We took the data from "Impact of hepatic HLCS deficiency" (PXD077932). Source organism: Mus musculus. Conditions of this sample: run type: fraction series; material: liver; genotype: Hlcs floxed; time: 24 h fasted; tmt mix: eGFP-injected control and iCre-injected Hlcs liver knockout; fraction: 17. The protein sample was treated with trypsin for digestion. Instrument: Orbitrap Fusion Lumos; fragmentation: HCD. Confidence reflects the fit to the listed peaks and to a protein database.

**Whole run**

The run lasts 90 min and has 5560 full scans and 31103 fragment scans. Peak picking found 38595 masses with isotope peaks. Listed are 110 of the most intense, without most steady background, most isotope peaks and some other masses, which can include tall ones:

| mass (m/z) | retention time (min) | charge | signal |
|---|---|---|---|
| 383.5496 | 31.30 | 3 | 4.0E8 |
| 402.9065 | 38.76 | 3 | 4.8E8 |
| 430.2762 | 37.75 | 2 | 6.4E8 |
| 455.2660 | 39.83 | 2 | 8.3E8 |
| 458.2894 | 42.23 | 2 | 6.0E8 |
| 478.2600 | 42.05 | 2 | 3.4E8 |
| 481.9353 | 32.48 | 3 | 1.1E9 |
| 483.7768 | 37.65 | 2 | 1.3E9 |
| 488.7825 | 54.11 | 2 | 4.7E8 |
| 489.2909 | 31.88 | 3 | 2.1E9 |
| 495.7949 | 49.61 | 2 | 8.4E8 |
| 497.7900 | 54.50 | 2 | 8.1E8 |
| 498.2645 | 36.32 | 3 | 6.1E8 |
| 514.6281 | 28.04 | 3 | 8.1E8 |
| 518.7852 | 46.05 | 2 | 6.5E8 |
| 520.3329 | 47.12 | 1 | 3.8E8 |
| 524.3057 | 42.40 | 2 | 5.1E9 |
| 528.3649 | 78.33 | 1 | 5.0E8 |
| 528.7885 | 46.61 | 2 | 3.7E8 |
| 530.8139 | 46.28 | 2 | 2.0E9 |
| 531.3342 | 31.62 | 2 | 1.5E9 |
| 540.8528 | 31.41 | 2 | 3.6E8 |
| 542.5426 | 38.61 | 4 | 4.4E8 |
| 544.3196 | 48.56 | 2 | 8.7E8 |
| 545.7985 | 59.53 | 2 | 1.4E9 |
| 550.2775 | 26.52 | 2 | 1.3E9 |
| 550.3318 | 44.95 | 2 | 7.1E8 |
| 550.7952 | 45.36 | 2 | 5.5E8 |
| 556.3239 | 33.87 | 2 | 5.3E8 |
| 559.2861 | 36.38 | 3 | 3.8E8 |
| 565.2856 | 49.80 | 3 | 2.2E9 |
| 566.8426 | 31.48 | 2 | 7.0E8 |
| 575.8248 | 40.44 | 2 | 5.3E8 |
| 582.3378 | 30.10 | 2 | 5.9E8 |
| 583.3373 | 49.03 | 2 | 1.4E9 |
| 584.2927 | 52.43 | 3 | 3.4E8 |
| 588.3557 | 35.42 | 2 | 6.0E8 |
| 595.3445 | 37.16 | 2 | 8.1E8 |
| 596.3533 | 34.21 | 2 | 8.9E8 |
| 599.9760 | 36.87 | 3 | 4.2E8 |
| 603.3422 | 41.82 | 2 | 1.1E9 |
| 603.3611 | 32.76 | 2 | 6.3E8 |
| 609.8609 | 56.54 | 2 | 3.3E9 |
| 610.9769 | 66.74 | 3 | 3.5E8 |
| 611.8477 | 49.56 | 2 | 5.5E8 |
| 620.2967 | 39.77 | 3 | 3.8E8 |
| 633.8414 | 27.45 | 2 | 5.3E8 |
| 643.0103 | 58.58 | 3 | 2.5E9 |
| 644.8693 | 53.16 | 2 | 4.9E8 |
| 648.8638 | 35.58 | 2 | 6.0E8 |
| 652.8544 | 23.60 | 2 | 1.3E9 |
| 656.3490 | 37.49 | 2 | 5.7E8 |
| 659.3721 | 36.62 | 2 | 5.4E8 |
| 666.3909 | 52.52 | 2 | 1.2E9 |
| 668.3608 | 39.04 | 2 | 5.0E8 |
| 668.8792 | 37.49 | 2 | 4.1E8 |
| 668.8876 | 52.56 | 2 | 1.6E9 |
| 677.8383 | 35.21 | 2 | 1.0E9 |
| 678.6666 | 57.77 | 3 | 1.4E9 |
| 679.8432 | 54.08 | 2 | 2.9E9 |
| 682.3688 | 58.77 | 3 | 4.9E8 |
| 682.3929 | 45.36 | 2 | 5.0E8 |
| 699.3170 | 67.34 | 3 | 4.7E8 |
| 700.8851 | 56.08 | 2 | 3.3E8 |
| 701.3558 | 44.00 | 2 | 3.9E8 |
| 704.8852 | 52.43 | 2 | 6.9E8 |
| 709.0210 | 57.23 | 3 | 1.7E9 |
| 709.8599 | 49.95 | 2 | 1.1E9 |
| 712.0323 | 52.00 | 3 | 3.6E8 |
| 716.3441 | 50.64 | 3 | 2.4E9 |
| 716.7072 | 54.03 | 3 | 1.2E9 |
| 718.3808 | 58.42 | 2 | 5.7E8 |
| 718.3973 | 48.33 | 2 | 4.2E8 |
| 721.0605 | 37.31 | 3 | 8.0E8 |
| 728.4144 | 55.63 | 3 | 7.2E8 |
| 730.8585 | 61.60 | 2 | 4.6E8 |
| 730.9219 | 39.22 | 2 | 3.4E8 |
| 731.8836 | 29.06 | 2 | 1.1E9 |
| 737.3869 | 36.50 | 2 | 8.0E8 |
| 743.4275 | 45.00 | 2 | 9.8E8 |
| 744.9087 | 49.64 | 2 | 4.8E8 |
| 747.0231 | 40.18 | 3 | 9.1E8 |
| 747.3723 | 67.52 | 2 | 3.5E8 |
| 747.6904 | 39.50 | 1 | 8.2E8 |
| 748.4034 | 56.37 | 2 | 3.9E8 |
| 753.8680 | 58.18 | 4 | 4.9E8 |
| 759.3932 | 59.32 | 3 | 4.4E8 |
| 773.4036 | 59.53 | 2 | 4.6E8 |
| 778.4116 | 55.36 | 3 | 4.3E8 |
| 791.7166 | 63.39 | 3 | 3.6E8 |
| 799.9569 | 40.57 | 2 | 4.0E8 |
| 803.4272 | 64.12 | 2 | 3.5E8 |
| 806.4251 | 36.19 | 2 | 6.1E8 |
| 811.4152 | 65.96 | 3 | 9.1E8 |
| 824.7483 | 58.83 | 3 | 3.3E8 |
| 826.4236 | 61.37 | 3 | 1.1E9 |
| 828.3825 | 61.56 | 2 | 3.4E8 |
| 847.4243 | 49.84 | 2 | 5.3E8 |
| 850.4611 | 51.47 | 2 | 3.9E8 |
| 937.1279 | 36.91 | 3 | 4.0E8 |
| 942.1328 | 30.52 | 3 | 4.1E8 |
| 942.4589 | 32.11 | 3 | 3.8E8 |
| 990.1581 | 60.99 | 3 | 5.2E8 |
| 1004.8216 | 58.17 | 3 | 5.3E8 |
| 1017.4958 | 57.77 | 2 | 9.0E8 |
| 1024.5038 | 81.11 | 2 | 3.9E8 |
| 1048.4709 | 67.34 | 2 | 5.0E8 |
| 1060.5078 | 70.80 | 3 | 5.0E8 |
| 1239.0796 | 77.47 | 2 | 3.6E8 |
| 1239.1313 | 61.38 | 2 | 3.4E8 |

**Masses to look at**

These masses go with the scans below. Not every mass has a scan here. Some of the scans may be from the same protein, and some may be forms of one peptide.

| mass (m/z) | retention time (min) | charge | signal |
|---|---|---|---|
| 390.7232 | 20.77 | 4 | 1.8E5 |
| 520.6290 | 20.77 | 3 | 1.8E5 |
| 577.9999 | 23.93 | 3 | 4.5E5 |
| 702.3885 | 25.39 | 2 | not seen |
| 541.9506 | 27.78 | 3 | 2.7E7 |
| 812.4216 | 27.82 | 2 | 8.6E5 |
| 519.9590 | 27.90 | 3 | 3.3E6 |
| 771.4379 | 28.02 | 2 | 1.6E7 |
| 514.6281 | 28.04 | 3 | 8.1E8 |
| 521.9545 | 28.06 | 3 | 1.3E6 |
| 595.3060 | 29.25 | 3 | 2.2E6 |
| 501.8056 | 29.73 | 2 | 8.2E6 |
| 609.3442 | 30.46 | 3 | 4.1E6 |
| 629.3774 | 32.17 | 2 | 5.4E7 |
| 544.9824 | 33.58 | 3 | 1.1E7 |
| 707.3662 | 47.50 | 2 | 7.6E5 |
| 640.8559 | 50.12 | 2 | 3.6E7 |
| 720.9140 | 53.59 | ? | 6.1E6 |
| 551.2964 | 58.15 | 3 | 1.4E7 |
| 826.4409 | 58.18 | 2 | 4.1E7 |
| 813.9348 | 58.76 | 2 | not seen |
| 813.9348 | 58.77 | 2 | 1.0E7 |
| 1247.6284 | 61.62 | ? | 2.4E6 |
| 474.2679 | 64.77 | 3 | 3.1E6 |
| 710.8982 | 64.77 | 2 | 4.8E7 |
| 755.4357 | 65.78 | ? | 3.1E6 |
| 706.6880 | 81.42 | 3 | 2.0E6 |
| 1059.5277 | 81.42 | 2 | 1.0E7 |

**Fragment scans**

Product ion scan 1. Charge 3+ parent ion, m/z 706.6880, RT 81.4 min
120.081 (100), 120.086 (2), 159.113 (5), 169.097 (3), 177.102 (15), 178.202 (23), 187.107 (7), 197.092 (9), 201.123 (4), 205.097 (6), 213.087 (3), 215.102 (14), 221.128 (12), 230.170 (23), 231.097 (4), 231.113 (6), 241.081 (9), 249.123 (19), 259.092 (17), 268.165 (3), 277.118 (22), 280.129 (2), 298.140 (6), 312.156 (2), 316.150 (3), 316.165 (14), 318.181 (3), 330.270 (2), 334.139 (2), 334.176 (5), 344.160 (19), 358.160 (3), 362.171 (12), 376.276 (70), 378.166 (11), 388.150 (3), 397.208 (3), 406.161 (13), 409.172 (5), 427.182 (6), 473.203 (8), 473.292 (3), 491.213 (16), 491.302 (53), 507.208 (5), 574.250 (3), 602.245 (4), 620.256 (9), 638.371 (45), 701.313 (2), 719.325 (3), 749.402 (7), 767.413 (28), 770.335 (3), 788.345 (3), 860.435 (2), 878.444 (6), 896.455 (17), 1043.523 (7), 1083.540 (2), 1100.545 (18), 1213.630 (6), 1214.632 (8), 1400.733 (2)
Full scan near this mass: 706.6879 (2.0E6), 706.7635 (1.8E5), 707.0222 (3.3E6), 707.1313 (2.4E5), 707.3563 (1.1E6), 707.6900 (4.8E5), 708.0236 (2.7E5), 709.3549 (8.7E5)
Proposed peptide: [Acetyl]-ATFEEVSVLGFEEFDK[TMT6plex], probability 99%
Source protein: Thioredoxin domain-containing protein 17 (Txndc17, Q9CQM5)
What each peak is: 120.08 is imm. F | 177.10 is internal-GF-28 | 187.11 is a2 | 197.09 is b2-18 | 205.10 is internal-GF | 215.10 is b2 | 221.13 is internal-TF-28 | 230.17 is whole tag | 231.10 is internal-EE-28 | 231.11 is internal-TF-18 | 241.08 is internal-EE-18 | 249.12 is internal-TF | 259.09 is internal-EE | 277.12 is internal-FE | 298.14 is internal-EVS-18 | 316.15 is internal-EVS | 318.18 is internal-LGF | 334.14 is internal-GFE | 334.18 is a3 | 344.16 is b3-18 | 358.16 is internal-EEV | 362.17 is b3 | 376.28 is y1 | 378.17 is internal-TFE | 388.15 is internal-FEE-18 | 406.16 is internal-FEE | 473.20 is b4-18 | 473.29 is y2-18 | 491.21 is b4 | 491.30 is y2 | 507.21 is internal-TFEE | 602.25 is b5-18 | 620.26 is b5 | 638.37 is y3 | 701.31 is b6-18 | 719.33 is b6 | 749.40 is y4-18 | 767.41 is y4 | 788.35 is b7-18 | 878.44 is y5-18 | 896.46 is y5 | 1043.52 is y6 | 1100.55 is y7 | 1213.63 is y8 | 1214.63 is y8 isotope

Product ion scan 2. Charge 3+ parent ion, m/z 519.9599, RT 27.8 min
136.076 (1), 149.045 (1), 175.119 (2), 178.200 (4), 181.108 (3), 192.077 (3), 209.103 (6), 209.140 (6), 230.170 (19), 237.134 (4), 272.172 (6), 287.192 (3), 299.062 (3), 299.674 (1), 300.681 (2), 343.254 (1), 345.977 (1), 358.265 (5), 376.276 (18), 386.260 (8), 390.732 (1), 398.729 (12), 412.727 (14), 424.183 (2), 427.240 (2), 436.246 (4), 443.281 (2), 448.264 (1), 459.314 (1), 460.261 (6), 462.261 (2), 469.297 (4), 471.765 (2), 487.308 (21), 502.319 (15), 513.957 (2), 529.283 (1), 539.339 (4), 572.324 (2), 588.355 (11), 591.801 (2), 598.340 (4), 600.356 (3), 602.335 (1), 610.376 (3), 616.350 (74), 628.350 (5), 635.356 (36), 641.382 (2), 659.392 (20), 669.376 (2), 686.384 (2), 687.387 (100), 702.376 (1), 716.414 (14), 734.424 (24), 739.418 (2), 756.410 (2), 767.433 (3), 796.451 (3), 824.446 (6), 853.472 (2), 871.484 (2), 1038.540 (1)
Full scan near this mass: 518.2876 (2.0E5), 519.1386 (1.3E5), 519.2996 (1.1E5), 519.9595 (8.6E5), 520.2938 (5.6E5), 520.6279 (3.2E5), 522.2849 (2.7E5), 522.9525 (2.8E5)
Proposed peptide: unknown

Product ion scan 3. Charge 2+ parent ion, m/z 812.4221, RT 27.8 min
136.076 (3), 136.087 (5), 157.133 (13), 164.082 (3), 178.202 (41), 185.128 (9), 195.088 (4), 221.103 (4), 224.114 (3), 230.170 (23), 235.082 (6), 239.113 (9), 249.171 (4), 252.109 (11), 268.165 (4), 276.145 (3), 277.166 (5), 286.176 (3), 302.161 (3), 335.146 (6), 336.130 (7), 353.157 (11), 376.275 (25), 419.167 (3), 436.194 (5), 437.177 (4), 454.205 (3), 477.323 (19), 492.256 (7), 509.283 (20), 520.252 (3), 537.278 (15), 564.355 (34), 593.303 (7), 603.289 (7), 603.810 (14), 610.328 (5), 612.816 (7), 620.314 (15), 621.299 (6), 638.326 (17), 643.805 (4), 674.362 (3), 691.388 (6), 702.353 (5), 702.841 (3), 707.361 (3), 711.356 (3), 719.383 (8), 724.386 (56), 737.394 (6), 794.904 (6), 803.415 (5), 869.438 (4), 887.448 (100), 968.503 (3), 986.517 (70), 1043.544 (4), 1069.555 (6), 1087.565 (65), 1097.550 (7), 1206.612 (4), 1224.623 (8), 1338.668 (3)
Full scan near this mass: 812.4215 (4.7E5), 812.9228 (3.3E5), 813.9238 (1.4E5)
Proposed peptide: ALTNHTVYC[Carbamidomethyl]STK[TMT6plex], probability 99%
Source protein: L-xylulose reductase (Dcxr, Q91X52)
What each peak is: 136.08 is imm. Y | 157.13 is a2 | 185.13 is b2 | 221.10 is internal-HT-18 | 224.11 is internal-NH-28 | 230.17 is whole tag | 239.11 is internal-HT | 252.11 is internal-NH | 268.17 is b3-18 | 286.18 is b3 | 335.15 is internal-TNH-18 | 353.16 is internal-TNH | 376.28 is y1 | 454.21 is internal-TNHT | 477.32 is y2 | 509.28 is a5 | 520.25 is b5-17 | 537.28 is b5 | 564.36 is y3 | 603.81 is y8-18^2+ | 610.33 is a6 | 612.82 is y8^2+ | 620.31 is b6-18 | 621.30 is b6-17 | 638.33 is b6 | 707.36 is y4-17 | 711.36 is y10-18^2+ | 719.38 is b7-18 | 724.39 is y4 | 737.39 is b7 | 803.42 is parent-18^2+ | 869.44 is y5-18 | 887.45 is y5 | 968.50 is y6-18 | 986.52 is y6 | 1069.56 is y7-18 | 1087.57 is y7 | 1206.61 is y8-18 | 1224.62 is y8 | 1338.67 is y9

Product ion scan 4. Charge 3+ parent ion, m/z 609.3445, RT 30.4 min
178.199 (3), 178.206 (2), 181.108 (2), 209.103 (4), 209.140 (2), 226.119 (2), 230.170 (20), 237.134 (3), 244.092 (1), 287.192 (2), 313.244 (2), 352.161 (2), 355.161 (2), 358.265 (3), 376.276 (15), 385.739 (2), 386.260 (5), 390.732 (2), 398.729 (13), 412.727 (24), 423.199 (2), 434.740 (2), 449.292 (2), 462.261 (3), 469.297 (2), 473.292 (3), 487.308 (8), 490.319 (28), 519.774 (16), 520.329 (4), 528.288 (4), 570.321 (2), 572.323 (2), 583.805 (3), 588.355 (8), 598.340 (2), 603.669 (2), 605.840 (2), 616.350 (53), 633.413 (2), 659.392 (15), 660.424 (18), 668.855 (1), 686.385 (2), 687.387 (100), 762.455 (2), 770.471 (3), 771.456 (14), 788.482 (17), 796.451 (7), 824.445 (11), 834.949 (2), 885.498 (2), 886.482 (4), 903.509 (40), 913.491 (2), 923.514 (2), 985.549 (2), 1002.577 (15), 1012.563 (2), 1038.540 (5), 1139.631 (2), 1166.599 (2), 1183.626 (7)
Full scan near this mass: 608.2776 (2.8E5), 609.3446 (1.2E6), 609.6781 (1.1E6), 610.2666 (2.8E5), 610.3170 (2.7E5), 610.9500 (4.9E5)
Proposed peptide: [TMT6plex]-GVTEAHVDQK[Acetyl]NK[TMT6plex], probability 90%
Source protein: Glutamine amidotransferase-like class 1 domain-containing protein 3, mitochondrial (Gatd3, Q9D172)
What each peak is: 181.11 is internal-AH-28 | 209.10 is internal-AH | 209.14 is internal-HV-28 | 230.17 is whole tag | 237.13 is internal-HV | 244.09 is internal-DQ | 287.19 is b1 | 352.16 is internal-HVD | 358.27 is a2 | 376.28 is y1 | 386.26 is b2 | 412.73 is b6^2+ | 423.20 is internal-AHVD | 462.26 is b7^2+ | 469.30 is b3-18 | 473.29 is y2-17 | 487.31 is b3 | 490.32 is y2 | 519.77 is b8^2+ | 570.32 is y7^2+ | 583.81 is b9^2+ | 588.36 is a4 | 598.34 is b4-18 | 603.67 is parent-17^3+ | 605.84 is y8^2+ | 616.35 is b4 | 659.39 is a5 | 660.42 is y3 | 668.86 is b10^2+ | 687.39 is b5 | 770.47 is y4-18 | 771.46 is y4-17 | 788.48 is y4 | 796.45 is a6 | 824.45 is b6 | 885.50 is y5-18 | 886.48 is y5-17 | 903.51 is y5 | 923.51 is b7 | 985.55 is y6-17 | 1002.58 is y6 | 1038.54 is b8 | 1139.63 is y7 | 1166.60 is b9

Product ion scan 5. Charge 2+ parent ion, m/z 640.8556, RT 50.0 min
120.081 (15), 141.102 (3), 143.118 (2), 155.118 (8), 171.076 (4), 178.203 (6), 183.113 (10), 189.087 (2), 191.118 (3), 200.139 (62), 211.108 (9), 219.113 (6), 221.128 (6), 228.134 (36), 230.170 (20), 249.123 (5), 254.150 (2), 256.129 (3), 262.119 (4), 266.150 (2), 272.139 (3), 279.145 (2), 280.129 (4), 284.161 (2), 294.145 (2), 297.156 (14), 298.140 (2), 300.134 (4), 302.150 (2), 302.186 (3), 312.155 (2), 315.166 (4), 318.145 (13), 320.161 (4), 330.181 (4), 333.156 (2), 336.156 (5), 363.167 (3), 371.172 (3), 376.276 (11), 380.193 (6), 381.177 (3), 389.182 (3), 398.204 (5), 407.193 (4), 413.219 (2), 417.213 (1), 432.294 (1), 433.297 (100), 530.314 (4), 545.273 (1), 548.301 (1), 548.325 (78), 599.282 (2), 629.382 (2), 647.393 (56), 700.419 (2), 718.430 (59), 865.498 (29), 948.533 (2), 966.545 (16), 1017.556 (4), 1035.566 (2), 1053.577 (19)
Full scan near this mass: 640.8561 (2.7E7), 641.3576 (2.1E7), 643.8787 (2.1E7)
Proposed peptide: NLSTFAVDGK[TMT6plex], probability 99%
Source protein: Glutamine amidotransferase-like class 1 domain-containing protein 3, mitochondrial (Gatd3, Q9D172)
What each peak is: 120.08 is imm. F | 171.08 is internal-ST-18 | 189.09 is internal-ST | 191.12 is internal-FA-28 | 200.14 is a2 | 211.11 is b2-17 | 219.11 is internal-FA | 221.13 is internal-TF-28 | 228.13 is b2 | 230.17 is whole tag | 249.12 is internal-TF | 297.16 is b3-18 | 298.14 is b3-17 | 302.15 is internal-TFA-18 | 315.17 is b3 | 318.15 is internal-STF-18 | 320.16 is internal-TFA | 336.16 is internal-STF | 376.28 is y1 | 398.20 is b4-18 | 407.19 is internal-STFA | 433.30 is y2 | 530.31 is y3-18 | 545.27 is b5-18 | 548.33 is y3 | 629.38 is y4-18 | 647.39 is y4 | 700.42 is y5-18 | 718.43 is y5 | 865.50 is y6 | 948.53 is y7-18 | 966.55 is y7 | 1035.57 is y8-18 | 1053.58 is y8

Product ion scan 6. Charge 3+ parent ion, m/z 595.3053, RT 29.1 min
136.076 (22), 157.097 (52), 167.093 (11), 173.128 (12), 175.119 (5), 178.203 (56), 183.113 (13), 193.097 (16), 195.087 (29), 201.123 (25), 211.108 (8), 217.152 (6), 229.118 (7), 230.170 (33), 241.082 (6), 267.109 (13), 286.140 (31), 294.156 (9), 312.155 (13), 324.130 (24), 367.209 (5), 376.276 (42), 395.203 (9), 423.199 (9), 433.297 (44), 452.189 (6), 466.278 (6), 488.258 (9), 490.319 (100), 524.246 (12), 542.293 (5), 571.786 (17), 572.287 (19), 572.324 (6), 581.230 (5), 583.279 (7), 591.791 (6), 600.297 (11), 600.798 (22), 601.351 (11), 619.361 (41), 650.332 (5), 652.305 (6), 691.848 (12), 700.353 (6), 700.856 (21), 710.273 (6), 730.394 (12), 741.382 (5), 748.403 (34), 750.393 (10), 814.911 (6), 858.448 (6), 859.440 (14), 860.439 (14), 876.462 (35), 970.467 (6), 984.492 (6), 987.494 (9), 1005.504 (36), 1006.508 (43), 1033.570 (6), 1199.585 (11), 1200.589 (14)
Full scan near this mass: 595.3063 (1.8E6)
Proposed peptide: GVEVTVGHEQEEGGK[TMT6plex], probability 99%
Source protein: Glutamine amidotransferase-like class 1 domain-containing protein 3, mitochondrial (Gatd3, Q9D172)
What each peak is: 157.10 is b2 | 167.09 is internal-GH-28 | 173.13 is internal-VT-28 | 183.11 is internal-VT-18 | 195.09 is internal-GH | 201.12 is internal-VT | 211.11 is internal-VE-18 | 217.15 is y2^2+ | 229.12 is internal-VE | 230.17 is whole tag | 267.11 is internal-HE | 286.14 is b3 | 294.16 is internal-VGH | 324.13 is internal-GHE | 376.28 is y1 | 395.20 is internal-TVGH | 423.20 is internal-VGHE | 433.30 is y2 | 452.19 is internal-GHEQ | 490.32 is y3 | 571.79 is y8^2+ | 572.29 is y8^2+ isotope | 583.28 is b11^2+ | 600.30 is y9^2+ | 601.35 is y4-18 | 619.36 is y4 | 691.85 is y11-17^2+ | 700.35 is y11^2+ | 730.39 is y5-18 | 741.38 is y12-17^2+ | 748.40 is y5 | 858.45 is y6-18 | 859.44 is y6-17 | 860.44 is y6-17 isotope | 876.46 is y6 | 987.49 is y7-18 | 1005.50 is y7 | 1006.51 is y7 isotope | 1199.59 is y9 | 1200.59 is y9 isotope

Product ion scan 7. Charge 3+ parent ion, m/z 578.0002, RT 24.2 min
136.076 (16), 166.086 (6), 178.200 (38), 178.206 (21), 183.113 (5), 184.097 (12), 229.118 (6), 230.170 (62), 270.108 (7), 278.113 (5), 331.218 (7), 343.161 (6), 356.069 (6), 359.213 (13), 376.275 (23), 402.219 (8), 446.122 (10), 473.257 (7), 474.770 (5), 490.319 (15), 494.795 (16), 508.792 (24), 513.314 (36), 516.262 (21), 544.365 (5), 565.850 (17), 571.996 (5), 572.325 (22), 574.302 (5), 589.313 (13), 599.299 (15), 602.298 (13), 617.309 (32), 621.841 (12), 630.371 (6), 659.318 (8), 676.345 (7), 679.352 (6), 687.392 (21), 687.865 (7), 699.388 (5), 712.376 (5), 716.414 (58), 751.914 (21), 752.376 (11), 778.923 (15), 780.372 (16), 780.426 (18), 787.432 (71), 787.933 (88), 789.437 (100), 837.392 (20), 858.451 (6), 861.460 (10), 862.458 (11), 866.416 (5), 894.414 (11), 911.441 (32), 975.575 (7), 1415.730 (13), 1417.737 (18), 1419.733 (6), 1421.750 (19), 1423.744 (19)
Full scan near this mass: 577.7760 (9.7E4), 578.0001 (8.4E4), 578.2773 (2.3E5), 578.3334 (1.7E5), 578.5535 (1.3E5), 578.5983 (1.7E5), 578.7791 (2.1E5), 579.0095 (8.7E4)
Proposed peptide: [TMT6plex]-ENEGK[TMT6plex]PENK[TMT6plex], probability 99%
Source protein: Transcription elongation factor A protein-like 5 (Tceal5, Q8CCT4)
What each peak is: 230.17 is whole tag | 331.22 is a1 | 359.21 is b1 | 376.28 is y1 | 473.26 is b2 | 490.32 is y2 | 508.79 is b5^2+ | 565.85 is y6^2+ | 572.00 is parent-18^3+ | 572.33 is parent-17^3+ | 574.30 is a3 | 602.30 is b3 | 621.84 is b7^2+ | 630.37 is y7^2+ | 659.32 is b4 | 687.39 is y8^2+ | 699.39 is y4-17 | 716.41 is y4

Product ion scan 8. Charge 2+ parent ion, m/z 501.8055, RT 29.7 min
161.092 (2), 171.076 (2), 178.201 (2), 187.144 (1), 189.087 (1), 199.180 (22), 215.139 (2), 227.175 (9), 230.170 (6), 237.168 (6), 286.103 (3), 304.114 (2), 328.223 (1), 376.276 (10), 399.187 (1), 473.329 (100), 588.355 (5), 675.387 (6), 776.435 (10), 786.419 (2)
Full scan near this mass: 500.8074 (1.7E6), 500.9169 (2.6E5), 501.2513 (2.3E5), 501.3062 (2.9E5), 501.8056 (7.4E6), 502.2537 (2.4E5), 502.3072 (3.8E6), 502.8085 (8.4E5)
Proposed peptide: LLTSDPK[TMT6plex], probability 99%
Source protein: Succinate--CoA ligase [GDP-forming] subunit beta, mitochondrial (Suclg2, Q9Z2I8)
What each peak is: 161.09 is internal-TS-28 | 171.08 is internal-TS-18 | 187.14 is internal-LT-28 | 189.09 is internal-TS | 199.18 is a2 | 215.14 is internal-LT | 227.18 is b2 | 230.17 is whole tag | 286.10 is internal-TSD-18 | 304.11 is internal-TSD | 328.22 is b3 | 376.28 is y1 | 473.33 is y2 | 588.36 is y3 | 675.39 is y4 | 776.44 is y5

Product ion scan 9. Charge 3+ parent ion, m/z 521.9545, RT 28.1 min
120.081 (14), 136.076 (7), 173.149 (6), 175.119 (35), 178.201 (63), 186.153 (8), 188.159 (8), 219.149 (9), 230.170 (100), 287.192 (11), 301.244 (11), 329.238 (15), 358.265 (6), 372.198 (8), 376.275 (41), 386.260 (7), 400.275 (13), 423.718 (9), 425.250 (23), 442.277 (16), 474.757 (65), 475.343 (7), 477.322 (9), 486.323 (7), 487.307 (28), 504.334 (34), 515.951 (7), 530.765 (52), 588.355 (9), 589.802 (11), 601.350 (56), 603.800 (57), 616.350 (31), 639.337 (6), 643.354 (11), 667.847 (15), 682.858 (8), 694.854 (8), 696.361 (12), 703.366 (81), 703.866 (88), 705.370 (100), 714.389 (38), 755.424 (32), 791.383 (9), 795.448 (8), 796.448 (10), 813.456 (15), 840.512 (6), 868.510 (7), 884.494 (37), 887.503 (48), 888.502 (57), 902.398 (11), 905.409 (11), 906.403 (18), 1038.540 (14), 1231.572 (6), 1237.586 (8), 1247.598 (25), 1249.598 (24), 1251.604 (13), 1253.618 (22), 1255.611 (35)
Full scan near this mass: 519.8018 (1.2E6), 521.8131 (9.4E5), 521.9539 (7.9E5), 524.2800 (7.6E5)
Relative to scan 4, the neutral mass is about 262.17 Da lighter. The peaks in common include scan 4's b1, b2, b3, b4 and y1. Shifted by that mass, divided by the ion's charge: that scan's y8^2+ to 474.76 (y6^2+ here).
Proposed peptide: [TMT6plex]-GVTEAHVDQK[TMT6plex] + a sodium ion in place of a proton (+21.982 Da) (site open), probability 90%
Source protein: Glutamine amidotransferase-like class 1 domain-containing protein 3, mitochondrial (Gatd3, Q9D172)
What each peak is: 230.17 is whole tag | 287.19 is b1 | 358.27 is a2 | 376.28 is y1 | 386.26 is b2 | 474.76 is y6^2+ | 486.32 is y2-18 | 487.31 is b3 | 504.33 is y2 | 515.95 is parent-18^3+ | 530.77 is b8^2+ | 588.36 is a4 | 589.80 is y8^2+ | 616.35 is b4 | 639.34 is y9^2+

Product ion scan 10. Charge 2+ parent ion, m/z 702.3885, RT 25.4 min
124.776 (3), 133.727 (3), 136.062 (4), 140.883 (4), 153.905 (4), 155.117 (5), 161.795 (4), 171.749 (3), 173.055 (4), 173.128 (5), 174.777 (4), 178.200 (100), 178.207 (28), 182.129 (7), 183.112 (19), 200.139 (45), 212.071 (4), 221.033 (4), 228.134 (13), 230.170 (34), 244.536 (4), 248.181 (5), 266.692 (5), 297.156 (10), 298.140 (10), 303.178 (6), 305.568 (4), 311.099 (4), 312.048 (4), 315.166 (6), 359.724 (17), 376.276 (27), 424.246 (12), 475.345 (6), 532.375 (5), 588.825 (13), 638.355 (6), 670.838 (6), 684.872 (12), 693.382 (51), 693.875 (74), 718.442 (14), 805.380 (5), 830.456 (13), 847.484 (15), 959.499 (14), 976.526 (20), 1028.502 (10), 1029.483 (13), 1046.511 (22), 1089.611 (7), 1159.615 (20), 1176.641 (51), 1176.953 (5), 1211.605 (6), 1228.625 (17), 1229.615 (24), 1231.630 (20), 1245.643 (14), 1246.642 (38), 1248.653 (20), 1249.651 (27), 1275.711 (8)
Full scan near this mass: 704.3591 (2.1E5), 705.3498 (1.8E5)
Proposed peptide: QVSIEEGERK[TMT6plex], probability 99%
Source protein: Ras-related protein Rab-6A (Rab6a, P35279)
What each peak is: 200.14 is a2 | 228.13 is b2 | 230.17 is whole tag | 297.16 is b3-18 | 298.14 is b3-17 | 315.17 is b3 | 376.28 is y1 | 424.25 is y5^2+ | 532.38 is y2 | 588.83 is y8^2+ | 638.36 is y9^2+ | 693.38 is parent-18^2+ | 693.88 is parent-17^2+ | 718.44 is y4 | 830.46 is y5-17 | 847.48 is y5 | 959.50 is y6-17 | 976.53 is y6 | 1028.50 is b9 | 1089.61 is y7 | 1159.62 is y8-17 | 1176.64 is y8 | 1275.71 is y9

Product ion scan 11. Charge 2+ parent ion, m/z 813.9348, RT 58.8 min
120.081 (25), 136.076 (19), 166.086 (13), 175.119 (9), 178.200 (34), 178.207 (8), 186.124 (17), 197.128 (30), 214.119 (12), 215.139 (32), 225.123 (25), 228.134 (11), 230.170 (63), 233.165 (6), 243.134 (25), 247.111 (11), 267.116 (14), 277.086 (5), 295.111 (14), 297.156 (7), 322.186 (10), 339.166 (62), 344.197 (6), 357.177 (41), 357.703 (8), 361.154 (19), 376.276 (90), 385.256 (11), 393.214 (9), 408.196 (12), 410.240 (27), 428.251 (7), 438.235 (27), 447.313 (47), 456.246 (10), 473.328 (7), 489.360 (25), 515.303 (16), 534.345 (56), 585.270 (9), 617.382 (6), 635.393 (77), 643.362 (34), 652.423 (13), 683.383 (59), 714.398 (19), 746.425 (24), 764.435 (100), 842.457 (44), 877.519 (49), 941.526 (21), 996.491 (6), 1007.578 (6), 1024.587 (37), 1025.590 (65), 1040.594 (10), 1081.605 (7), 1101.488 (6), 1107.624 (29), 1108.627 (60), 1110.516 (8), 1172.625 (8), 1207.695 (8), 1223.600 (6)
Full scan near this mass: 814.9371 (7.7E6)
Proposed peptide: ELNVM[Oxidation]FIETSAK[TMT6plex], probability 99%
Source protein: Ras-related protein Rab-6A (Rab6a, P35279)
What each peak is: 120.08 is imm. F | 186.12 is internal-NV-28 | 214.12 is internal-NV | 215.14 is a2 | 225.12 is b2-18 | 228.13 is internal-LN | 230.17 is whole tag | 243.13 is b2 | 247.11 is internal-VM[Oxidation] | 267.12 is internal-M[Oxidation]F-28 | 295.11 is internal-M[Oxidation]F | 339.17 is b3-18 | 357.18 is b3 | 361.15 is internal-NVM[Oxidation] | 376.28 is y1 | 408.20 is internal-M[Oxidation]FI | 428.25 is a4 | 438.24 is b4-18 | 447.31 is y2 | 456.25 is b4 | 534.35 is y3 | 585.27 is b5-18 | 617.38 is y4-18 | 635.39 is y4 | 746.43 is y5-18 | 764.44 is y5 | 877.52 is y6 | 1024.59 is y7 | 1107.62 is y8-64

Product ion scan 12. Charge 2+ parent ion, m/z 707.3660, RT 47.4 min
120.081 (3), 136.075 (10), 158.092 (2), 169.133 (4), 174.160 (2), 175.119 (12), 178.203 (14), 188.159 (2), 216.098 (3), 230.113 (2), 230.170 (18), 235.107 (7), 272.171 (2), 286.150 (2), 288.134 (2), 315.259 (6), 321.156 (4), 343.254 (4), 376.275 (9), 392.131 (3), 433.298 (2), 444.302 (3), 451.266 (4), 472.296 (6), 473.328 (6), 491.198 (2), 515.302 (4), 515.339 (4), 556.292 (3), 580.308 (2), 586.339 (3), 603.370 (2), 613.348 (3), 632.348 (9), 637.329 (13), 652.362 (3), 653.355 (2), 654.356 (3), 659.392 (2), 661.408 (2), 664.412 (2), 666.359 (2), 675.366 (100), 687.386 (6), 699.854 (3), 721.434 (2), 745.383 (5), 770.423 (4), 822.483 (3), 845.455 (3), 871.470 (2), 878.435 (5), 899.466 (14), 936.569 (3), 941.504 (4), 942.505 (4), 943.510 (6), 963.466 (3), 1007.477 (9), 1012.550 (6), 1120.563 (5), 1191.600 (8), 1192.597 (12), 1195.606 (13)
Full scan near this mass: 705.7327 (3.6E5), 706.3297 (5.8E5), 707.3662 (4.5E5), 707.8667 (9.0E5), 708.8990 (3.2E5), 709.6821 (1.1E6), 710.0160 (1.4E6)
Proposed peptide: [TMT6plex]-LENTM[Oxidation]ELYR, probability 99%
Source protein: Inositol hexakisphosphate and diphosphoinositol-pentakisphosphate kinase 2 (Ppip5k2, Q6ZQB6)
What each peak is: 136.08 is imm. Y | 158.09 is y1-17 | 175.12 is y1 | 230.17 is whole tag | 315.26 is a1 | 321.16 is y2-17 | 343.25 is b1 | 444.30 is a2 | 451.27 is y3 | 472.30 is b2 | 580.31 is y4 | 586.34 is b3 | 659.39 is a4 | 675.37 is parent-64^2+ | 687.39 is b4 | 770.42 is b5-64 | 878.44 is y7-64 | 899.47 is b6-64 | 963.47 is b6 | 1007.48 is y8-64 | 1012.55 is b7-64

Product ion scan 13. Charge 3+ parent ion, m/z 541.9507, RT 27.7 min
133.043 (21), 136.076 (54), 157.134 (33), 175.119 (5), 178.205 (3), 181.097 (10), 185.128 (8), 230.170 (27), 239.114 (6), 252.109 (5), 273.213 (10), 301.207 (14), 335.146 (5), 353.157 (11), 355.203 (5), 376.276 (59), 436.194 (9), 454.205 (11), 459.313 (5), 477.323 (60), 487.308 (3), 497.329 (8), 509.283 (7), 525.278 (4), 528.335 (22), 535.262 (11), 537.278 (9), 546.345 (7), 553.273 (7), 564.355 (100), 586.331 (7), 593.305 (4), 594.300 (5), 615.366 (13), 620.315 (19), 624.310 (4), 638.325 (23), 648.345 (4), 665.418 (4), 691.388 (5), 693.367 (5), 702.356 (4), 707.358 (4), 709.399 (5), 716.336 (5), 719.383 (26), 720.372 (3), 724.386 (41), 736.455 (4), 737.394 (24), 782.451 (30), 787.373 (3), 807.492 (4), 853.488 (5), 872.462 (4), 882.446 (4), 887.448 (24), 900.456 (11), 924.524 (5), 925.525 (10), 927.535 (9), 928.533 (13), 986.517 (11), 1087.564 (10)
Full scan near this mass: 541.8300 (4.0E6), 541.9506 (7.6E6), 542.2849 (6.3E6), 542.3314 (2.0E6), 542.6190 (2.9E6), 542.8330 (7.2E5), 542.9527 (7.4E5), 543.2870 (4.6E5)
The same neutral mass as scan 3, in a different charge state and at about the same time. Recurring here: scan 3's b7, y1, y2, y3, y4, y5, y6 and y7.
Proposed peptide: ALTNHTVYC[Carbamidomethyl]STK[TMT6plex], probability 99%
Source protein: L-xylulose reductase (Dcxr, Q91X52)
What each peak is: 133.04 is imm. C(cam) | 136.08 is imm. Y | 157.13 is a2 | 185.13 is b2 | 230.17 is whole tag | 239.11 is internal-HT | 252.11 is internal-NH | 335.15 is internal-TNH-18 | 353.16 is internal-TNH | 376.28 is y1 | 454.21 is internal-TNHT | 459.31 is y2-18 | 477.32 is y2 | 509.28 is a5 | 537.28 is b5 | 546.35 is y3-18 | 564.36 is y3 | 620.32 is b6-18 | 638.33 is b6 | 707.36 is y4-17 | 709.40 is a7 | 719.38 is b7-18 | 724.39 is y4 | 737.39 is b7 | 872.46 is a8 | 882.45 is b8-18 | 887.45 is y5 | 900.46 is b8 | 986.52 is y6 | 1087.56 is y7

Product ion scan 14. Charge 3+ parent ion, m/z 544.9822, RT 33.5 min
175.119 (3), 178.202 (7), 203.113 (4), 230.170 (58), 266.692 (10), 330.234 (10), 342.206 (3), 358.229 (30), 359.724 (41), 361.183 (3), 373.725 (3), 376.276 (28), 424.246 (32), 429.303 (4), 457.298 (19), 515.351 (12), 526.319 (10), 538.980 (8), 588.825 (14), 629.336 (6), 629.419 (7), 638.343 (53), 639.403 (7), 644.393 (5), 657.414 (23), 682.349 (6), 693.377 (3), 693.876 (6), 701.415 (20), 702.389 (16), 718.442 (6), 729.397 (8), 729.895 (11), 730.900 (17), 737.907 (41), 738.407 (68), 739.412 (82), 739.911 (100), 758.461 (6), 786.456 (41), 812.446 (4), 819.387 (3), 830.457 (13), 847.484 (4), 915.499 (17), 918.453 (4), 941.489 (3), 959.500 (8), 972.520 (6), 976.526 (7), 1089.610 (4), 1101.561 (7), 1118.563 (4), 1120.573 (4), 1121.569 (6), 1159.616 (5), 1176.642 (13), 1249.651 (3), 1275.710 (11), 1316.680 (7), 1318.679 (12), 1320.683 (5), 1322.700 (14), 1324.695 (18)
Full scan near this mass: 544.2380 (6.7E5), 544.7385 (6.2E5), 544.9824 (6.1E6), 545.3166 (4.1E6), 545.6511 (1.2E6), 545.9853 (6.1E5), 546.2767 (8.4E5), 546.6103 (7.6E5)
Relative to scan 10, the neutral mass is about 229.16 Da heavier. Recurring here: scan 10's y4, y5, y5^2+, y6, y7, y8, y8^2+ and y9. Shifted by that mass: that scan's b2 to 457.30.
Proposed peptide: [TMT6plex]-QVSIEEGERK[TMT6plex], probability 99%
Source protein: Ras-related protein Rab-6A (Rab6a, P35279)
What each peak is: 230.17 is whole tag | 266.69 is y2^2+ | 330.23 is a1 | 358.23 is b1 | 359.72 is y4^2+ | 376.28 is y1 | 424.25 is y5^2+ | 429.30 is a2 | 457.30 is b2 | 515.35 is y2-17 | 526.32 is b3-18 | 538.98 is parent-18^3+ | 588.83 is y8^2+ | 629.34 is b9^2+ | 629.42 is a4 | 639.40 is b4-18 | 644.39 is y3-17 | 657.41 is b4 | 701.42 is y4-17 | 718.44 is y4 | 758.46 is a5 | 786.46 is b5 | 830.46 is y5-17 | 847.48 is y5 | 915.50 is b6 | 959.50 is y6-17 | 972.52 is b7 | 976.53 is y6 | 1089.61 is y7 | 1101.56 is b8 | 1159.62 is y8-17 | 1176.64 is y8 | 1275.71 is y9

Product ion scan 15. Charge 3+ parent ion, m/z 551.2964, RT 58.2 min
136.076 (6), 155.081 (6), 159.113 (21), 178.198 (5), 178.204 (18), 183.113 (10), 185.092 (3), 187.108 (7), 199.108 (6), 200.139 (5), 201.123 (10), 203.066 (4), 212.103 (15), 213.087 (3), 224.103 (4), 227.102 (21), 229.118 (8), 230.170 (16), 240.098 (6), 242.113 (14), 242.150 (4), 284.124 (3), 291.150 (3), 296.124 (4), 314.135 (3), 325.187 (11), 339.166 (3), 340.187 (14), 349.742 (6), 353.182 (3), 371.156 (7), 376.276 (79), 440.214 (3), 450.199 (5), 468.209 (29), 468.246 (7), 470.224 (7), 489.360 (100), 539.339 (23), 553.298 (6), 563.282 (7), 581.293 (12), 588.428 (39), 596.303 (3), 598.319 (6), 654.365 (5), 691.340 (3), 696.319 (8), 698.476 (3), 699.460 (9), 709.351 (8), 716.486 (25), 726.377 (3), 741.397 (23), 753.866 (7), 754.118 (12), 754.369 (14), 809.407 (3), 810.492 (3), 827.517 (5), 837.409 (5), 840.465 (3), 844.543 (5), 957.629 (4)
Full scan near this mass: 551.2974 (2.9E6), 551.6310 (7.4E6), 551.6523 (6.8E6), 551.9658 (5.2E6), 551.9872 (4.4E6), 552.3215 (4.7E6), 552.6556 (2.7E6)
Proposed peptide: SVDSVPNLVSDYK[TMT6plex], probability 99%
Source protein: All-trans-retinol dehydrogenase [NAD(+)] ADH4 (Adh4, Q9QYY9)
What each peak is: 136.08 is imm. Y | 159.11 is a2 | 187.11 is b2 | 230.17 is whole tag | 284.12 is b3-18 | 325.19 is internal-PNL | 371.16 is b4-18 | 376.28 is y1 | 470.22 is b5-18 | 539.34 is y2 | 654.37 is y3 | 741.40 is y4 | 840.47 is y5

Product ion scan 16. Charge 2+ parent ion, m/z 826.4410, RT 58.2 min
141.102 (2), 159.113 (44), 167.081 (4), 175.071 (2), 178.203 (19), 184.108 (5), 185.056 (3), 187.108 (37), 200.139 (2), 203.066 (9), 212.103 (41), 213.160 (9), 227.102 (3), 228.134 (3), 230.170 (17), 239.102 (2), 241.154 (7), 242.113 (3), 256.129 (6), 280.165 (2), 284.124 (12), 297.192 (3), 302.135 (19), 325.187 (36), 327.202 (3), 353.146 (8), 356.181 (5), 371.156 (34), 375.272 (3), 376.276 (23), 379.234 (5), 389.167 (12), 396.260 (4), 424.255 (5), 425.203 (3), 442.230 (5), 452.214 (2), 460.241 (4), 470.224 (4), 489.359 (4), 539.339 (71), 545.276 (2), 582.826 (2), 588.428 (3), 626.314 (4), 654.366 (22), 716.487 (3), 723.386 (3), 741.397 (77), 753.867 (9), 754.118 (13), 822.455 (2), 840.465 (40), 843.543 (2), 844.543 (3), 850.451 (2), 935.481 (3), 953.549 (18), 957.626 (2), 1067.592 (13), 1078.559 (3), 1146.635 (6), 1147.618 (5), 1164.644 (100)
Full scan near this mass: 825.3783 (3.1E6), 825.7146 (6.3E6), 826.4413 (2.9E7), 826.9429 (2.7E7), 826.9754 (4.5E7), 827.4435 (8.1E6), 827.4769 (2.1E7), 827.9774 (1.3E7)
The same neutral mass as scan 15, in a different charge state and at about the same time. Recurring here: that scan's b2, y1, y2, y3, y4 and y5.
Proposed peptide: SVDSVPNLVSDYK[TMT6plex], probability 99%
Source protein: All-trans-retinol dehydrogenase [NAD(+)] ADH4 (Adh4, Q9QYY9)
What each peak is: 159.11 is a2 | 175.07 is internal-DS-28 | 184.11 is internal-PN-28 | 185.06 is internal-DS-18 | 187.11 is b2 | 200.14 is internal-NL-28 | 203.07 is internal-DS | 212.10 is internal-PN | 213.16 is internal-LV | 228.13 is internal-NL | 230.17 is whole tag | 284.12 is b3-18 | 302.14 is b3 | 325.19 is internal-PNL | 327.20 is internal-NLV | 371.16 is b4-18 | 376.28 is y1 | 389.17 is b4 | 424.26 is internal-VPNL | 470.22 is b5-18 | 539.34 is y2 | 582.83 is y8^2+ | 626.31 is internal-PNLVSD | 654.37 is y3 | 723.39 is y4-18 | 741.40 is y4 | 822.46 is y5-18 | 840.47 is y5 | 953.55 is y6 | 1067.59 is y7 | 1146.64 is y8-18 | 1147.62 is y8-17 | 1164.64 is y8

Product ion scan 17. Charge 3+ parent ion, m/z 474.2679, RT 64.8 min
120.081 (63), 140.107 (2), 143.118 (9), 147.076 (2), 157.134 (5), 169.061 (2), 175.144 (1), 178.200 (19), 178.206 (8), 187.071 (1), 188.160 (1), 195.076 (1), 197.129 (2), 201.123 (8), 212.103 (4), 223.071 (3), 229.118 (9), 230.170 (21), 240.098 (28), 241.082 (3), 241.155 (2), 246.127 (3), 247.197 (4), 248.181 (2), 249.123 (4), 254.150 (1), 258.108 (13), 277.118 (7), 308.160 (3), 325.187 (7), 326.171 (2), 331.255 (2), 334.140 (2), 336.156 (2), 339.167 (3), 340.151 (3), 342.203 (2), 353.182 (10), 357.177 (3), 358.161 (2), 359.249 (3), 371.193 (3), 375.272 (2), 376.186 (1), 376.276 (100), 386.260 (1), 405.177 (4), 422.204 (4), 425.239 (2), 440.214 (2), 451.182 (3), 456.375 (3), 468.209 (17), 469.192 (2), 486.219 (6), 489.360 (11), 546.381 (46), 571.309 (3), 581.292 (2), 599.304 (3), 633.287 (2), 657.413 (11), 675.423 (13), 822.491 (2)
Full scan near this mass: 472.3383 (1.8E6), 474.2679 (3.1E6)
Proposed peptide: EQIDIFEGIK[TMT6plex], probability 99%
Source protein: Succinate--CoA ligase [GDP-forming] subunit beta, mitochondrial (Suclg2, Q9Z2I8)
What each peak is: 120.08 is imm. F | 169.06 is internal-EG-18 | 187.07 is internal-EG | 201.12 is internal-ID-28 | 229.12 is internal-ID | 230.17 is whole tag | 240.10 is b2-18 | 241.08 is b2-17 | 249.12 is internal-FE-28 | 258.11 is b2 | 277.12 is internal-FE | 334.14 is internal-FEG | 342.20 is internal-IDI | 353.18 is b3-18 | 357.18 is internal-QID | 359.25 is y1-17 | 371.19 is b3 | 376.19 is internal-DIF | 376.28 is y1 | 468.21 is b4-18 | 469.19 is b4-17 | 486.22 is b4 | 489.36 is y2 | 546.38 is y3 | 571.31 is a5 | 581.29 is b5-18 | 599.30 is b5 | 657.41 is y4-18 | 675.42 is y4 | 822.49 is y5

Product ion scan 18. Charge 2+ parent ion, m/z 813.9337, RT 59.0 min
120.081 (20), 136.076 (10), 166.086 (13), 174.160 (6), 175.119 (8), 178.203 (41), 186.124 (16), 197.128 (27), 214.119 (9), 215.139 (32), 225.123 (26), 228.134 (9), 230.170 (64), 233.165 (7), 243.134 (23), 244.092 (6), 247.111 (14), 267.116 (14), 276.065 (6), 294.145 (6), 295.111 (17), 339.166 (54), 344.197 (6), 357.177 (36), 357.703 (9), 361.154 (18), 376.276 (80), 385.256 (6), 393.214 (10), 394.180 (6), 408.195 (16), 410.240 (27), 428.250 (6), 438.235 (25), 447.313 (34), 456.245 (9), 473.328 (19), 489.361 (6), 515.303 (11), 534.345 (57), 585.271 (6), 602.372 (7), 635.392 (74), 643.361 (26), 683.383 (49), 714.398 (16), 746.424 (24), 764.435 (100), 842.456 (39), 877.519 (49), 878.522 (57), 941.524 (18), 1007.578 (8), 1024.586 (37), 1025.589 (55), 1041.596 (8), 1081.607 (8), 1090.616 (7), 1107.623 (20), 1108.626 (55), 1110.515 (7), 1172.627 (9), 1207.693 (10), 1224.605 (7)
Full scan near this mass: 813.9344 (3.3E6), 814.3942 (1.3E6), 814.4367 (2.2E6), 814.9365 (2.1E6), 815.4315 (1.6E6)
The same precursor as scan 11 and at about the same time. Shared peaks include scan 11's b4, y1, y2, y3, y4, y5, y6 and y7.
Proposed peptide: ELNVM[Oxidation]FIETSAK[TMT6plex], probability 99%
Source protein: Ras-related protein Rab-6A (Rab6a, P35279)
What each peak is: 120.08 is imm. F | 186.12 is internal-NV-28 | 214.12 is internal-NV | 215.14 is a2 | 225.12 is b2-18 | 228.13 is internal-LN | 230.17 is whole tag | 243.13 is b2 | 247.11 is internal-VM[Oxidation] | 267.12 is internal-M[Oxidation]F-28 | 295.11 is internal-M[Oxidation]F | 339.17 is b3-18 | 357.18 is b3 | 361.15 is internal-NVM[Oxidation] | 376.28 is y1 | 394.18 is internal-VM[Oxidation]F | 408.20 is internal-M[Oxidation]FI | 428.25 is a4 | 438.24 is b4-18 | 447.31 is y2 | 456.25 is b4 | 534.35 is y3 | 585.27 is b5-18 | 635.39 is y4 | 746.42 is y5-18 | 764.44 is y5 | 877.52 is y6 | 1024.59 is y7 | 1107.62 is y8-64

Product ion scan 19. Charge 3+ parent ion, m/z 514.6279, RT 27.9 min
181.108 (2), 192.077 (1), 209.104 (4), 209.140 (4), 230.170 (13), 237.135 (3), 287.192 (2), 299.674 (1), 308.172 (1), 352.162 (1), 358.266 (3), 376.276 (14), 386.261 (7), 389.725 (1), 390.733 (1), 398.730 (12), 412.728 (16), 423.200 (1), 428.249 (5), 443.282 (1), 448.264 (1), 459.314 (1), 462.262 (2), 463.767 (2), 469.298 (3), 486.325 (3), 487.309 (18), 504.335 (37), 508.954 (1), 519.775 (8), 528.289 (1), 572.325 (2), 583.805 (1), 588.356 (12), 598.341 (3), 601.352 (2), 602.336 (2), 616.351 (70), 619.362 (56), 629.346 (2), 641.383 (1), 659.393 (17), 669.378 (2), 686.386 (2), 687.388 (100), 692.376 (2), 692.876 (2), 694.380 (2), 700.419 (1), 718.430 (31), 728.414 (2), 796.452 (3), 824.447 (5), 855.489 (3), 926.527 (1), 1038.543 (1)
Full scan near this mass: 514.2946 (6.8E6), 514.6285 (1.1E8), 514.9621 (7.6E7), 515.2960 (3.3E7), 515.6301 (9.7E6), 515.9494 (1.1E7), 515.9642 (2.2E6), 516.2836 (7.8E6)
Against scan 9, this peptide measures about 21.98 Da lighter. Recurring here: scan 9's b1, b2, b3, b4, y1 and y2. Shifted by that mass, divided by the ion's charge: that scan's b8^2+ to 519.78, y6^2+ to 463.77.
Proposed peptide: [TMT6plex]-GVTEAHVDQK[TMT6plex], probability 99%
Source protein: Glutamine amidotransferase-like class 1 domain-containing protein 3, mitochondrial (Gatd3, Q9D172)
What each peak is: 181.11 is internal-AH-28 | 209.10 is internal-AH | 209.14 is internal-HV-28 | 230.17 is whole tag | 237.14 is internal-HV | 287.19 is b1 | 308.17 is internal-AHV | 352.16 is internal-HVD | 358.27 is a2 | 376.28 is y1 | 386.26 is b2 | 412.73 is b6^2+ | 423.20 is internal-AHVD | 428.25 is y5^2+ | 459.31 is a3 | 462.26 is b7^2+ | 463.77 is y6^2+ | 469.30 is b3-18 | 486.33 is y2-18 | 487.31 is b3 | 504.34 is y2 | 508.95 is parent-17^3+ | 519.78 is b8^2+ | 528.29 is y7^2+ | 583.81 is b9^2+ | 588.36 is a4 | 598.34 is b4-18 | 601.35 is y3-18 | 602.34 is y3-17 | 616.35 is b4 | 619.36 is y3 | 659.39 is a5 | 669.38 is b5-18 | 687.39 is b5 | 700.42 is y4-18 | 718.43 is y4 | 796.45 is a6 | 824.45 is b6 | 855.49 is y5 | 926.53 is y6 | 1038.54 is b8

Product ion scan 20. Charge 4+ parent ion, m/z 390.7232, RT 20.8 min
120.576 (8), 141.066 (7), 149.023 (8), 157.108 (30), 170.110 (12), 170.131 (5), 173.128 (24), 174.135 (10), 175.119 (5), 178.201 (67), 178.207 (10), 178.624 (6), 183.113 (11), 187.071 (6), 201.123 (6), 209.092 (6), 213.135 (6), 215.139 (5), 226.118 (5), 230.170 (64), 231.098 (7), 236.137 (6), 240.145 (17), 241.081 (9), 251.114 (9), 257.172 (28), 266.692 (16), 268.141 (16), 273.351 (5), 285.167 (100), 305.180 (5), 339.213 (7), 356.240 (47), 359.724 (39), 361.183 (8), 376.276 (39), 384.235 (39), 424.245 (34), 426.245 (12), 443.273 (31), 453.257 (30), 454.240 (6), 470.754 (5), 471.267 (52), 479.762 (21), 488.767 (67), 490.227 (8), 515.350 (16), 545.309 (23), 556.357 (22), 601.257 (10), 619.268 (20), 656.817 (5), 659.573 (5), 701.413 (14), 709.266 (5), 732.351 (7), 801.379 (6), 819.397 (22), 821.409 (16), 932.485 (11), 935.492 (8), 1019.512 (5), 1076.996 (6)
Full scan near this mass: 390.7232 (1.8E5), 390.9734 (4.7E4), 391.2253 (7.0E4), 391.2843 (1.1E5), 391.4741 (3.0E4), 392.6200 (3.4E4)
Against scan 14, this peptide measures about 73.06 Da lighter. The peaks in common include scan 14's y1, y2^2+, y4^2+ and y5^2+. Shifted by that mass: scan 14's b1 to 285.17 (b2 here), b2 to 384.24 (b3 here).
Proposed peptide: RQVSIEEGERK[TMT6plex], probability 99%
Source protein: Ras-related protein Rab-6A (Rab6a, P35279)
What each peak is: 173.13 is internal-SI-28 | 183.11 is internal-SI-18 | 187.07 is internal-EG | 201.12 is internal-SI | 230.17 is whole tag | 236.14 is b4^2+ | 257.17 is a2 | 266.69 is y2^2+ | 268.14 is b2-17 | 285.17 is b2 | 356.24 is a3 | 359.72 is y4^2+ | 376.28 is y1 | 384.24 is b3 | 424.25 is y5^2+ | 443.27 is a4 | 453.26 is b4-18 | 454.24 is b4-17 | 471.27 is b4 | 479.76 is y6-18^2+ | 488.77 is y6^2+ | 515.35 is y2-17 | 545.31 is y7^2+ | 701.41 is y4-17

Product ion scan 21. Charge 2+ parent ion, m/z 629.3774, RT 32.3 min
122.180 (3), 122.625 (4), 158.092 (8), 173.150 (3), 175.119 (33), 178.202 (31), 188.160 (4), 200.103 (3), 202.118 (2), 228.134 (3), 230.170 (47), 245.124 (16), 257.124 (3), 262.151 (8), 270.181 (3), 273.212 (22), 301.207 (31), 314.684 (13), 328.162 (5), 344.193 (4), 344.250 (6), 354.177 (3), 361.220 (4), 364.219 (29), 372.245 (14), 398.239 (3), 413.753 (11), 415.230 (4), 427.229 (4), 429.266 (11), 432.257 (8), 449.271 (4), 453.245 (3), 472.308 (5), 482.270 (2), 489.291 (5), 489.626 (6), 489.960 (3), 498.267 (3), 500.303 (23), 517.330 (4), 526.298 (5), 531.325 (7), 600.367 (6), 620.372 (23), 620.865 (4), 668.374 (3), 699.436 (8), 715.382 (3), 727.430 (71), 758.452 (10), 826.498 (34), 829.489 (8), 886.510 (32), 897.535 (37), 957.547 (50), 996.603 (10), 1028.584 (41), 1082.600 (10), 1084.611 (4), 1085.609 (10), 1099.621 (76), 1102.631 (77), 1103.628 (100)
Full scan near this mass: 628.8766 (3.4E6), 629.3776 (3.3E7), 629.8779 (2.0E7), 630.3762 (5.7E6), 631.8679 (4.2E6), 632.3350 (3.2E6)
Proposed peptide: [TMT6plex]-AAGAQVVAVSR, probability 99%
Source protein: L-xylulose reductase (Dcxr, Q91X52)
What each peak is: 158.09 is y1-17 | 175.12 is y1 | 200.10 is internal-AQ | 228.13 is internal-QV | 230.17 is whole tag | 245.12 is y2-17 | 257.12 is internal-GAQ | 262.15 is y2 | 270.18 is internal-VVA | 273.21 is a1 | 301.21 is b1 | 328.16 is internal-AGAQ | 344.19 is y3-17 | 344.25 is a2 | 361.22 is y3 | 372.25 is b2 | 398.24 is internal-AQVV | 415.23 is y4-17 | 429.27 is b3 | 432.26 is y4 | 472.31 is a4 | 500.30 is b4 | 531.33 is y5 | 620.37 is parent-18^2+ | 620.87 is parent-17^2+ | 699.44 is a6 | 727.43 is b6 | 758.45 is y7 | 826.50 is b7 | 829.49 is y8 | 886.51 is y9 | 897.54 is b8 | 957.55 is y10 | 996.60 is b9

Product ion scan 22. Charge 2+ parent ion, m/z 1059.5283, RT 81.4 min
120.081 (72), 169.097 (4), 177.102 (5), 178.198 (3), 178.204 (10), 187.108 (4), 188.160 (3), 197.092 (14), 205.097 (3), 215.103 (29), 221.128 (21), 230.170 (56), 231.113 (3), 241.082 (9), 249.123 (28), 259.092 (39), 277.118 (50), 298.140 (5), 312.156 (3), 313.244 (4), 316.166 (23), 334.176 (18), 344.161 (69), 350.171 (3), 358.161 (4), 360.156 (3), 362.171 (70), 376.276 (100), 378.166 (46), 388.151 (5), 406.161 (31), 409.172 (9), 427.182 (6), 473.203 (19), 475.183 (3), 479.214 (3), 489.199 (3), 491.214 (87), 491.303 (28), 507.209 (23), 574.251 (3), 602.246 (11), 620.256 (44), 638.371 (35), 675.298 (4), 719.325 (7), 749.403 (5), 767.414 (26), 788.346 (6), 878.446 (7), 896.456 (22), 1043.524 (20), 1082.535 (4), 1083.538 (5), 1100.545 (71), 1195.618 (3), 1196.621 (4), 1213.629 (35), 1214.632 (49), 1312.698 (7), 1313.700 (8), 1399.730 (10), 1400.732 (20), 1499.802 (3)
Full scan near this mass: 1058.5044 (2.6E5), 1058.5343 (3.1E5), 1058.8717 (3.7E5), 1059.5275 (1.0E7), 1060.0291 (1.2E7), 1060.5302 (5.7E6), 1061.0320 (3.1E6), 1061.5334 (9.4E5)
Same neutral mass as scan 1, in a different charge state and at about the same time. Recurring here: that scan's y1, y2, y3, y4, y5, y6, y7 and y8.
Proposed peptide: [Acetyl]-ATFEEVSVLGFEEFDK[TMT6plex], probability 99%
Source protein: Thioredoxin domain-containing protein 17 (Txndc17, Q9CQM5)
What each peak is: 120.08 is imm. F | 177.10 is internal-GF-28 | 187.11 is a2 | 197.09 is b2-18 | 205.10 is internal-GF | 215.10 is b2 | 221.13 is internal-TF-28 | 230.17 is whole tag | 231.11 is internal-TF-18 | 241.08 is internal-EE-18 | 249.12 is internal-TF | 259.09 is internal-EE | 277.12 is internal-FE | 334.18 is a3 | 344.16 is b3-18 | 358.16 is internal-EEV | 360.16 is internal-TFE-18 | 362.17 is b3 | 376.28 is y1 | 378.17 is internal-TFE | 388.15 is internal-FEE-18 | 406.16 is internal-FEE | 473.20 is b4-18 | 491.21 is b4 | 491.30 is y2 | 507.21 is internal-TFEE | 602.25 is b5-18 | 620.26 is b5 | 638.37 is y3 | 719.33 is b6 | 749.40 is y4-18 | 767.41 is y4 | 788.35 is b7-18 | 878.45 is y5-18 | 896.46 is y5 | 1043.52 is y6 | 1082.54 is y7-18 | 1100.55 is y7 | 1195.62 is y8-18 | 1196.62 is y8-18 isotope | 1213.63 is y8 | 1214.63 is y8 isotope | 1312.70 is y9 | 1313.70 is y9 isotope | 1399.73 is y10

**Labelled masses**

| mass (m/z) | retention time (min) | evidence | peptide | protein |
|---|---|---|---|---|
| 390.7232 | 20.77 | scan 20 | RQVSIEEGERK[TMT6plex] | Rab6a |
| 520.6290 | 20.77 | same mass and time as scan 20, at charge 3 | RQVSIEEGERK[TMT6plex] | Rab6a |
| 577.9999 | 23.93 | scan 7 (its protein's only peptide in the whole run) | [TMT6plex]-ENEGK[TMT6plex]PENK[TMT6plex] | Tceal5 (rests on one peptide) |
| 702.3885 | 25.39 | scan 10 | QVSIEEGERK[TMT6plex] | Rab6a |
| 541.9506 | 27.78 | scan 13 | ALTNHTVYC[Carbamidomethyl]STK[TMT6plex] | Dcxr |
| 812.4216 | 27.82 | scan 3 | ALTNHTVYC[Carbamidomethyl]STK[TMT6plex] | Dcxr |
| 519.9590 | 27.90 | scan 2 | not assigned | - |
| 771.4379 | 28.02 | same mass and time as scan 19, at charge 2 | [TMT6plex]-GVTEAHVDQK[TMT6plex] | Gatd3 |
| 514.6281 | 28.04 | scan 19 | [TMT6plex]-GVTEAHVDQK[TMT6plex] | Gatd3 |
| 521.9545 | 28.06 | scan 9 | [TMT6plex]-GVTEAHVDQK[TMT6plex] with a sodium ion in place of a proton (+21.982 Da); the site is not settled | Gatd3 |
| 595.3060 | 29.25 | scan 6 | GVEVTVGHEQEEGGK[TMT6plex] | Gatd3 |
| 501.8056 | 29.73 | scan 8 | LLTSDPK[TMT6plex] | Suclg2 |
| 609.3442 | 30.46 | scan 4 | [TMT6plex]-GVTEAHVDQK[Acetyl]NK[TMT6plex] | Gatd3 |
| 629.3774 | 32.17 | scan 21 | [TMT6plex]-AAGAQVVAVSR | Dcxr |
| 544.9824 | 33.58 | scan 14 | [TMT6plex]-QVSIEEGERK[TMT6plex] | Rab6a |
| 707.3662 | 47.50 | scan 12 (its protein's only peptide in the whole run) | [TMT6plex]-LENTM[Oxidation]ELYR | Ppip5k2 (rests on one peptide) |
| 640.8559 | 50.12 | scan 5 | NLSTFAVDGK[TMT6plex] | Gatd3 |
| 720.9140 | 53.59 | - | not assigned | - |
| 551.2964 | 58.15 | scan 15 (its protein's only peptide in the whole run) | SVDSVPNLVSDYK[TMT6plex] | Adh4 (rests on one peptide) |
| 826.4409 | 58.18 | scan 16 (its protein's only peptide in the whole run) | SVDSVPNLVSDYK[TMT6plex] | Adh4 (rests on one peptide) |
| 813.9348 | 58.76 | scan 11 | ELNVM[Oxidation]FIETSAK[TMT6plex] | Rab6a |
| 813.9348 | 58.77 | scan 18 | ELNVM[Oxidation]FIETSAK[TMT6plex] | Rab6a |
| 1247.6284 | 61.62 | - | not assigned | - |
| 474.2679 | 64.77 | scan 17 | EQIDIFEGIK[TMT6plex] | Suclg2 |
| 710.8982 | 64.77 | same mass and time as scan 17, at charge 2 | EQIDIFEGIK[TMT6plex] | Suclg2 |
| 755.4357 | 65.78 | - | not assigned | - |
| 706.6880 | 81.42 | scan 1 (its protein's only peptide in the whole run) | [Acetyl]-ATFEEVSVLGFEEFDK[TMT6plex] | Txndc17 (rests on one peptide) |
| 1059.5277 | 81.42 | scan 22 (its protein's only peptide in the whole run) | [Acetyl]-ATFEEVSVLGFEEFDK[TMT6plex] | Txndc17 (rests on one peptide) |

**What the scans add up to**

- Scans 3, 13 and 21: 2 peptides of L-xylulose reductase (Dcxr, Q91X52). These scans cover residues 29-39 and 142-153 of its 244 residues.
- Scans 4, 5, 6, 9 and 19: 4 peptides of Glutamine amidotransferase-like class 1 domain-containing protein 3, mitochondrial (Gatd3, Q9D172). These scans cover residues 140-149, 187-201 and 222-233 of its 266 residues.
- Scans 8 and 17: 2 peptides of Succinate--CoA ligase [GDP-forming] subunit beta, mitochondrial (Suclg2, Q9Z2I8). These scans cover residues 192-201 and 349-355 of its 433 residues.
- Scans 10, 11, 14, 18 and 20: 3 peptides of Ras-related protein Rab-6A (Rab6a, P35279). These scans cover residues 134-144 and 147-158 of its 208 residues.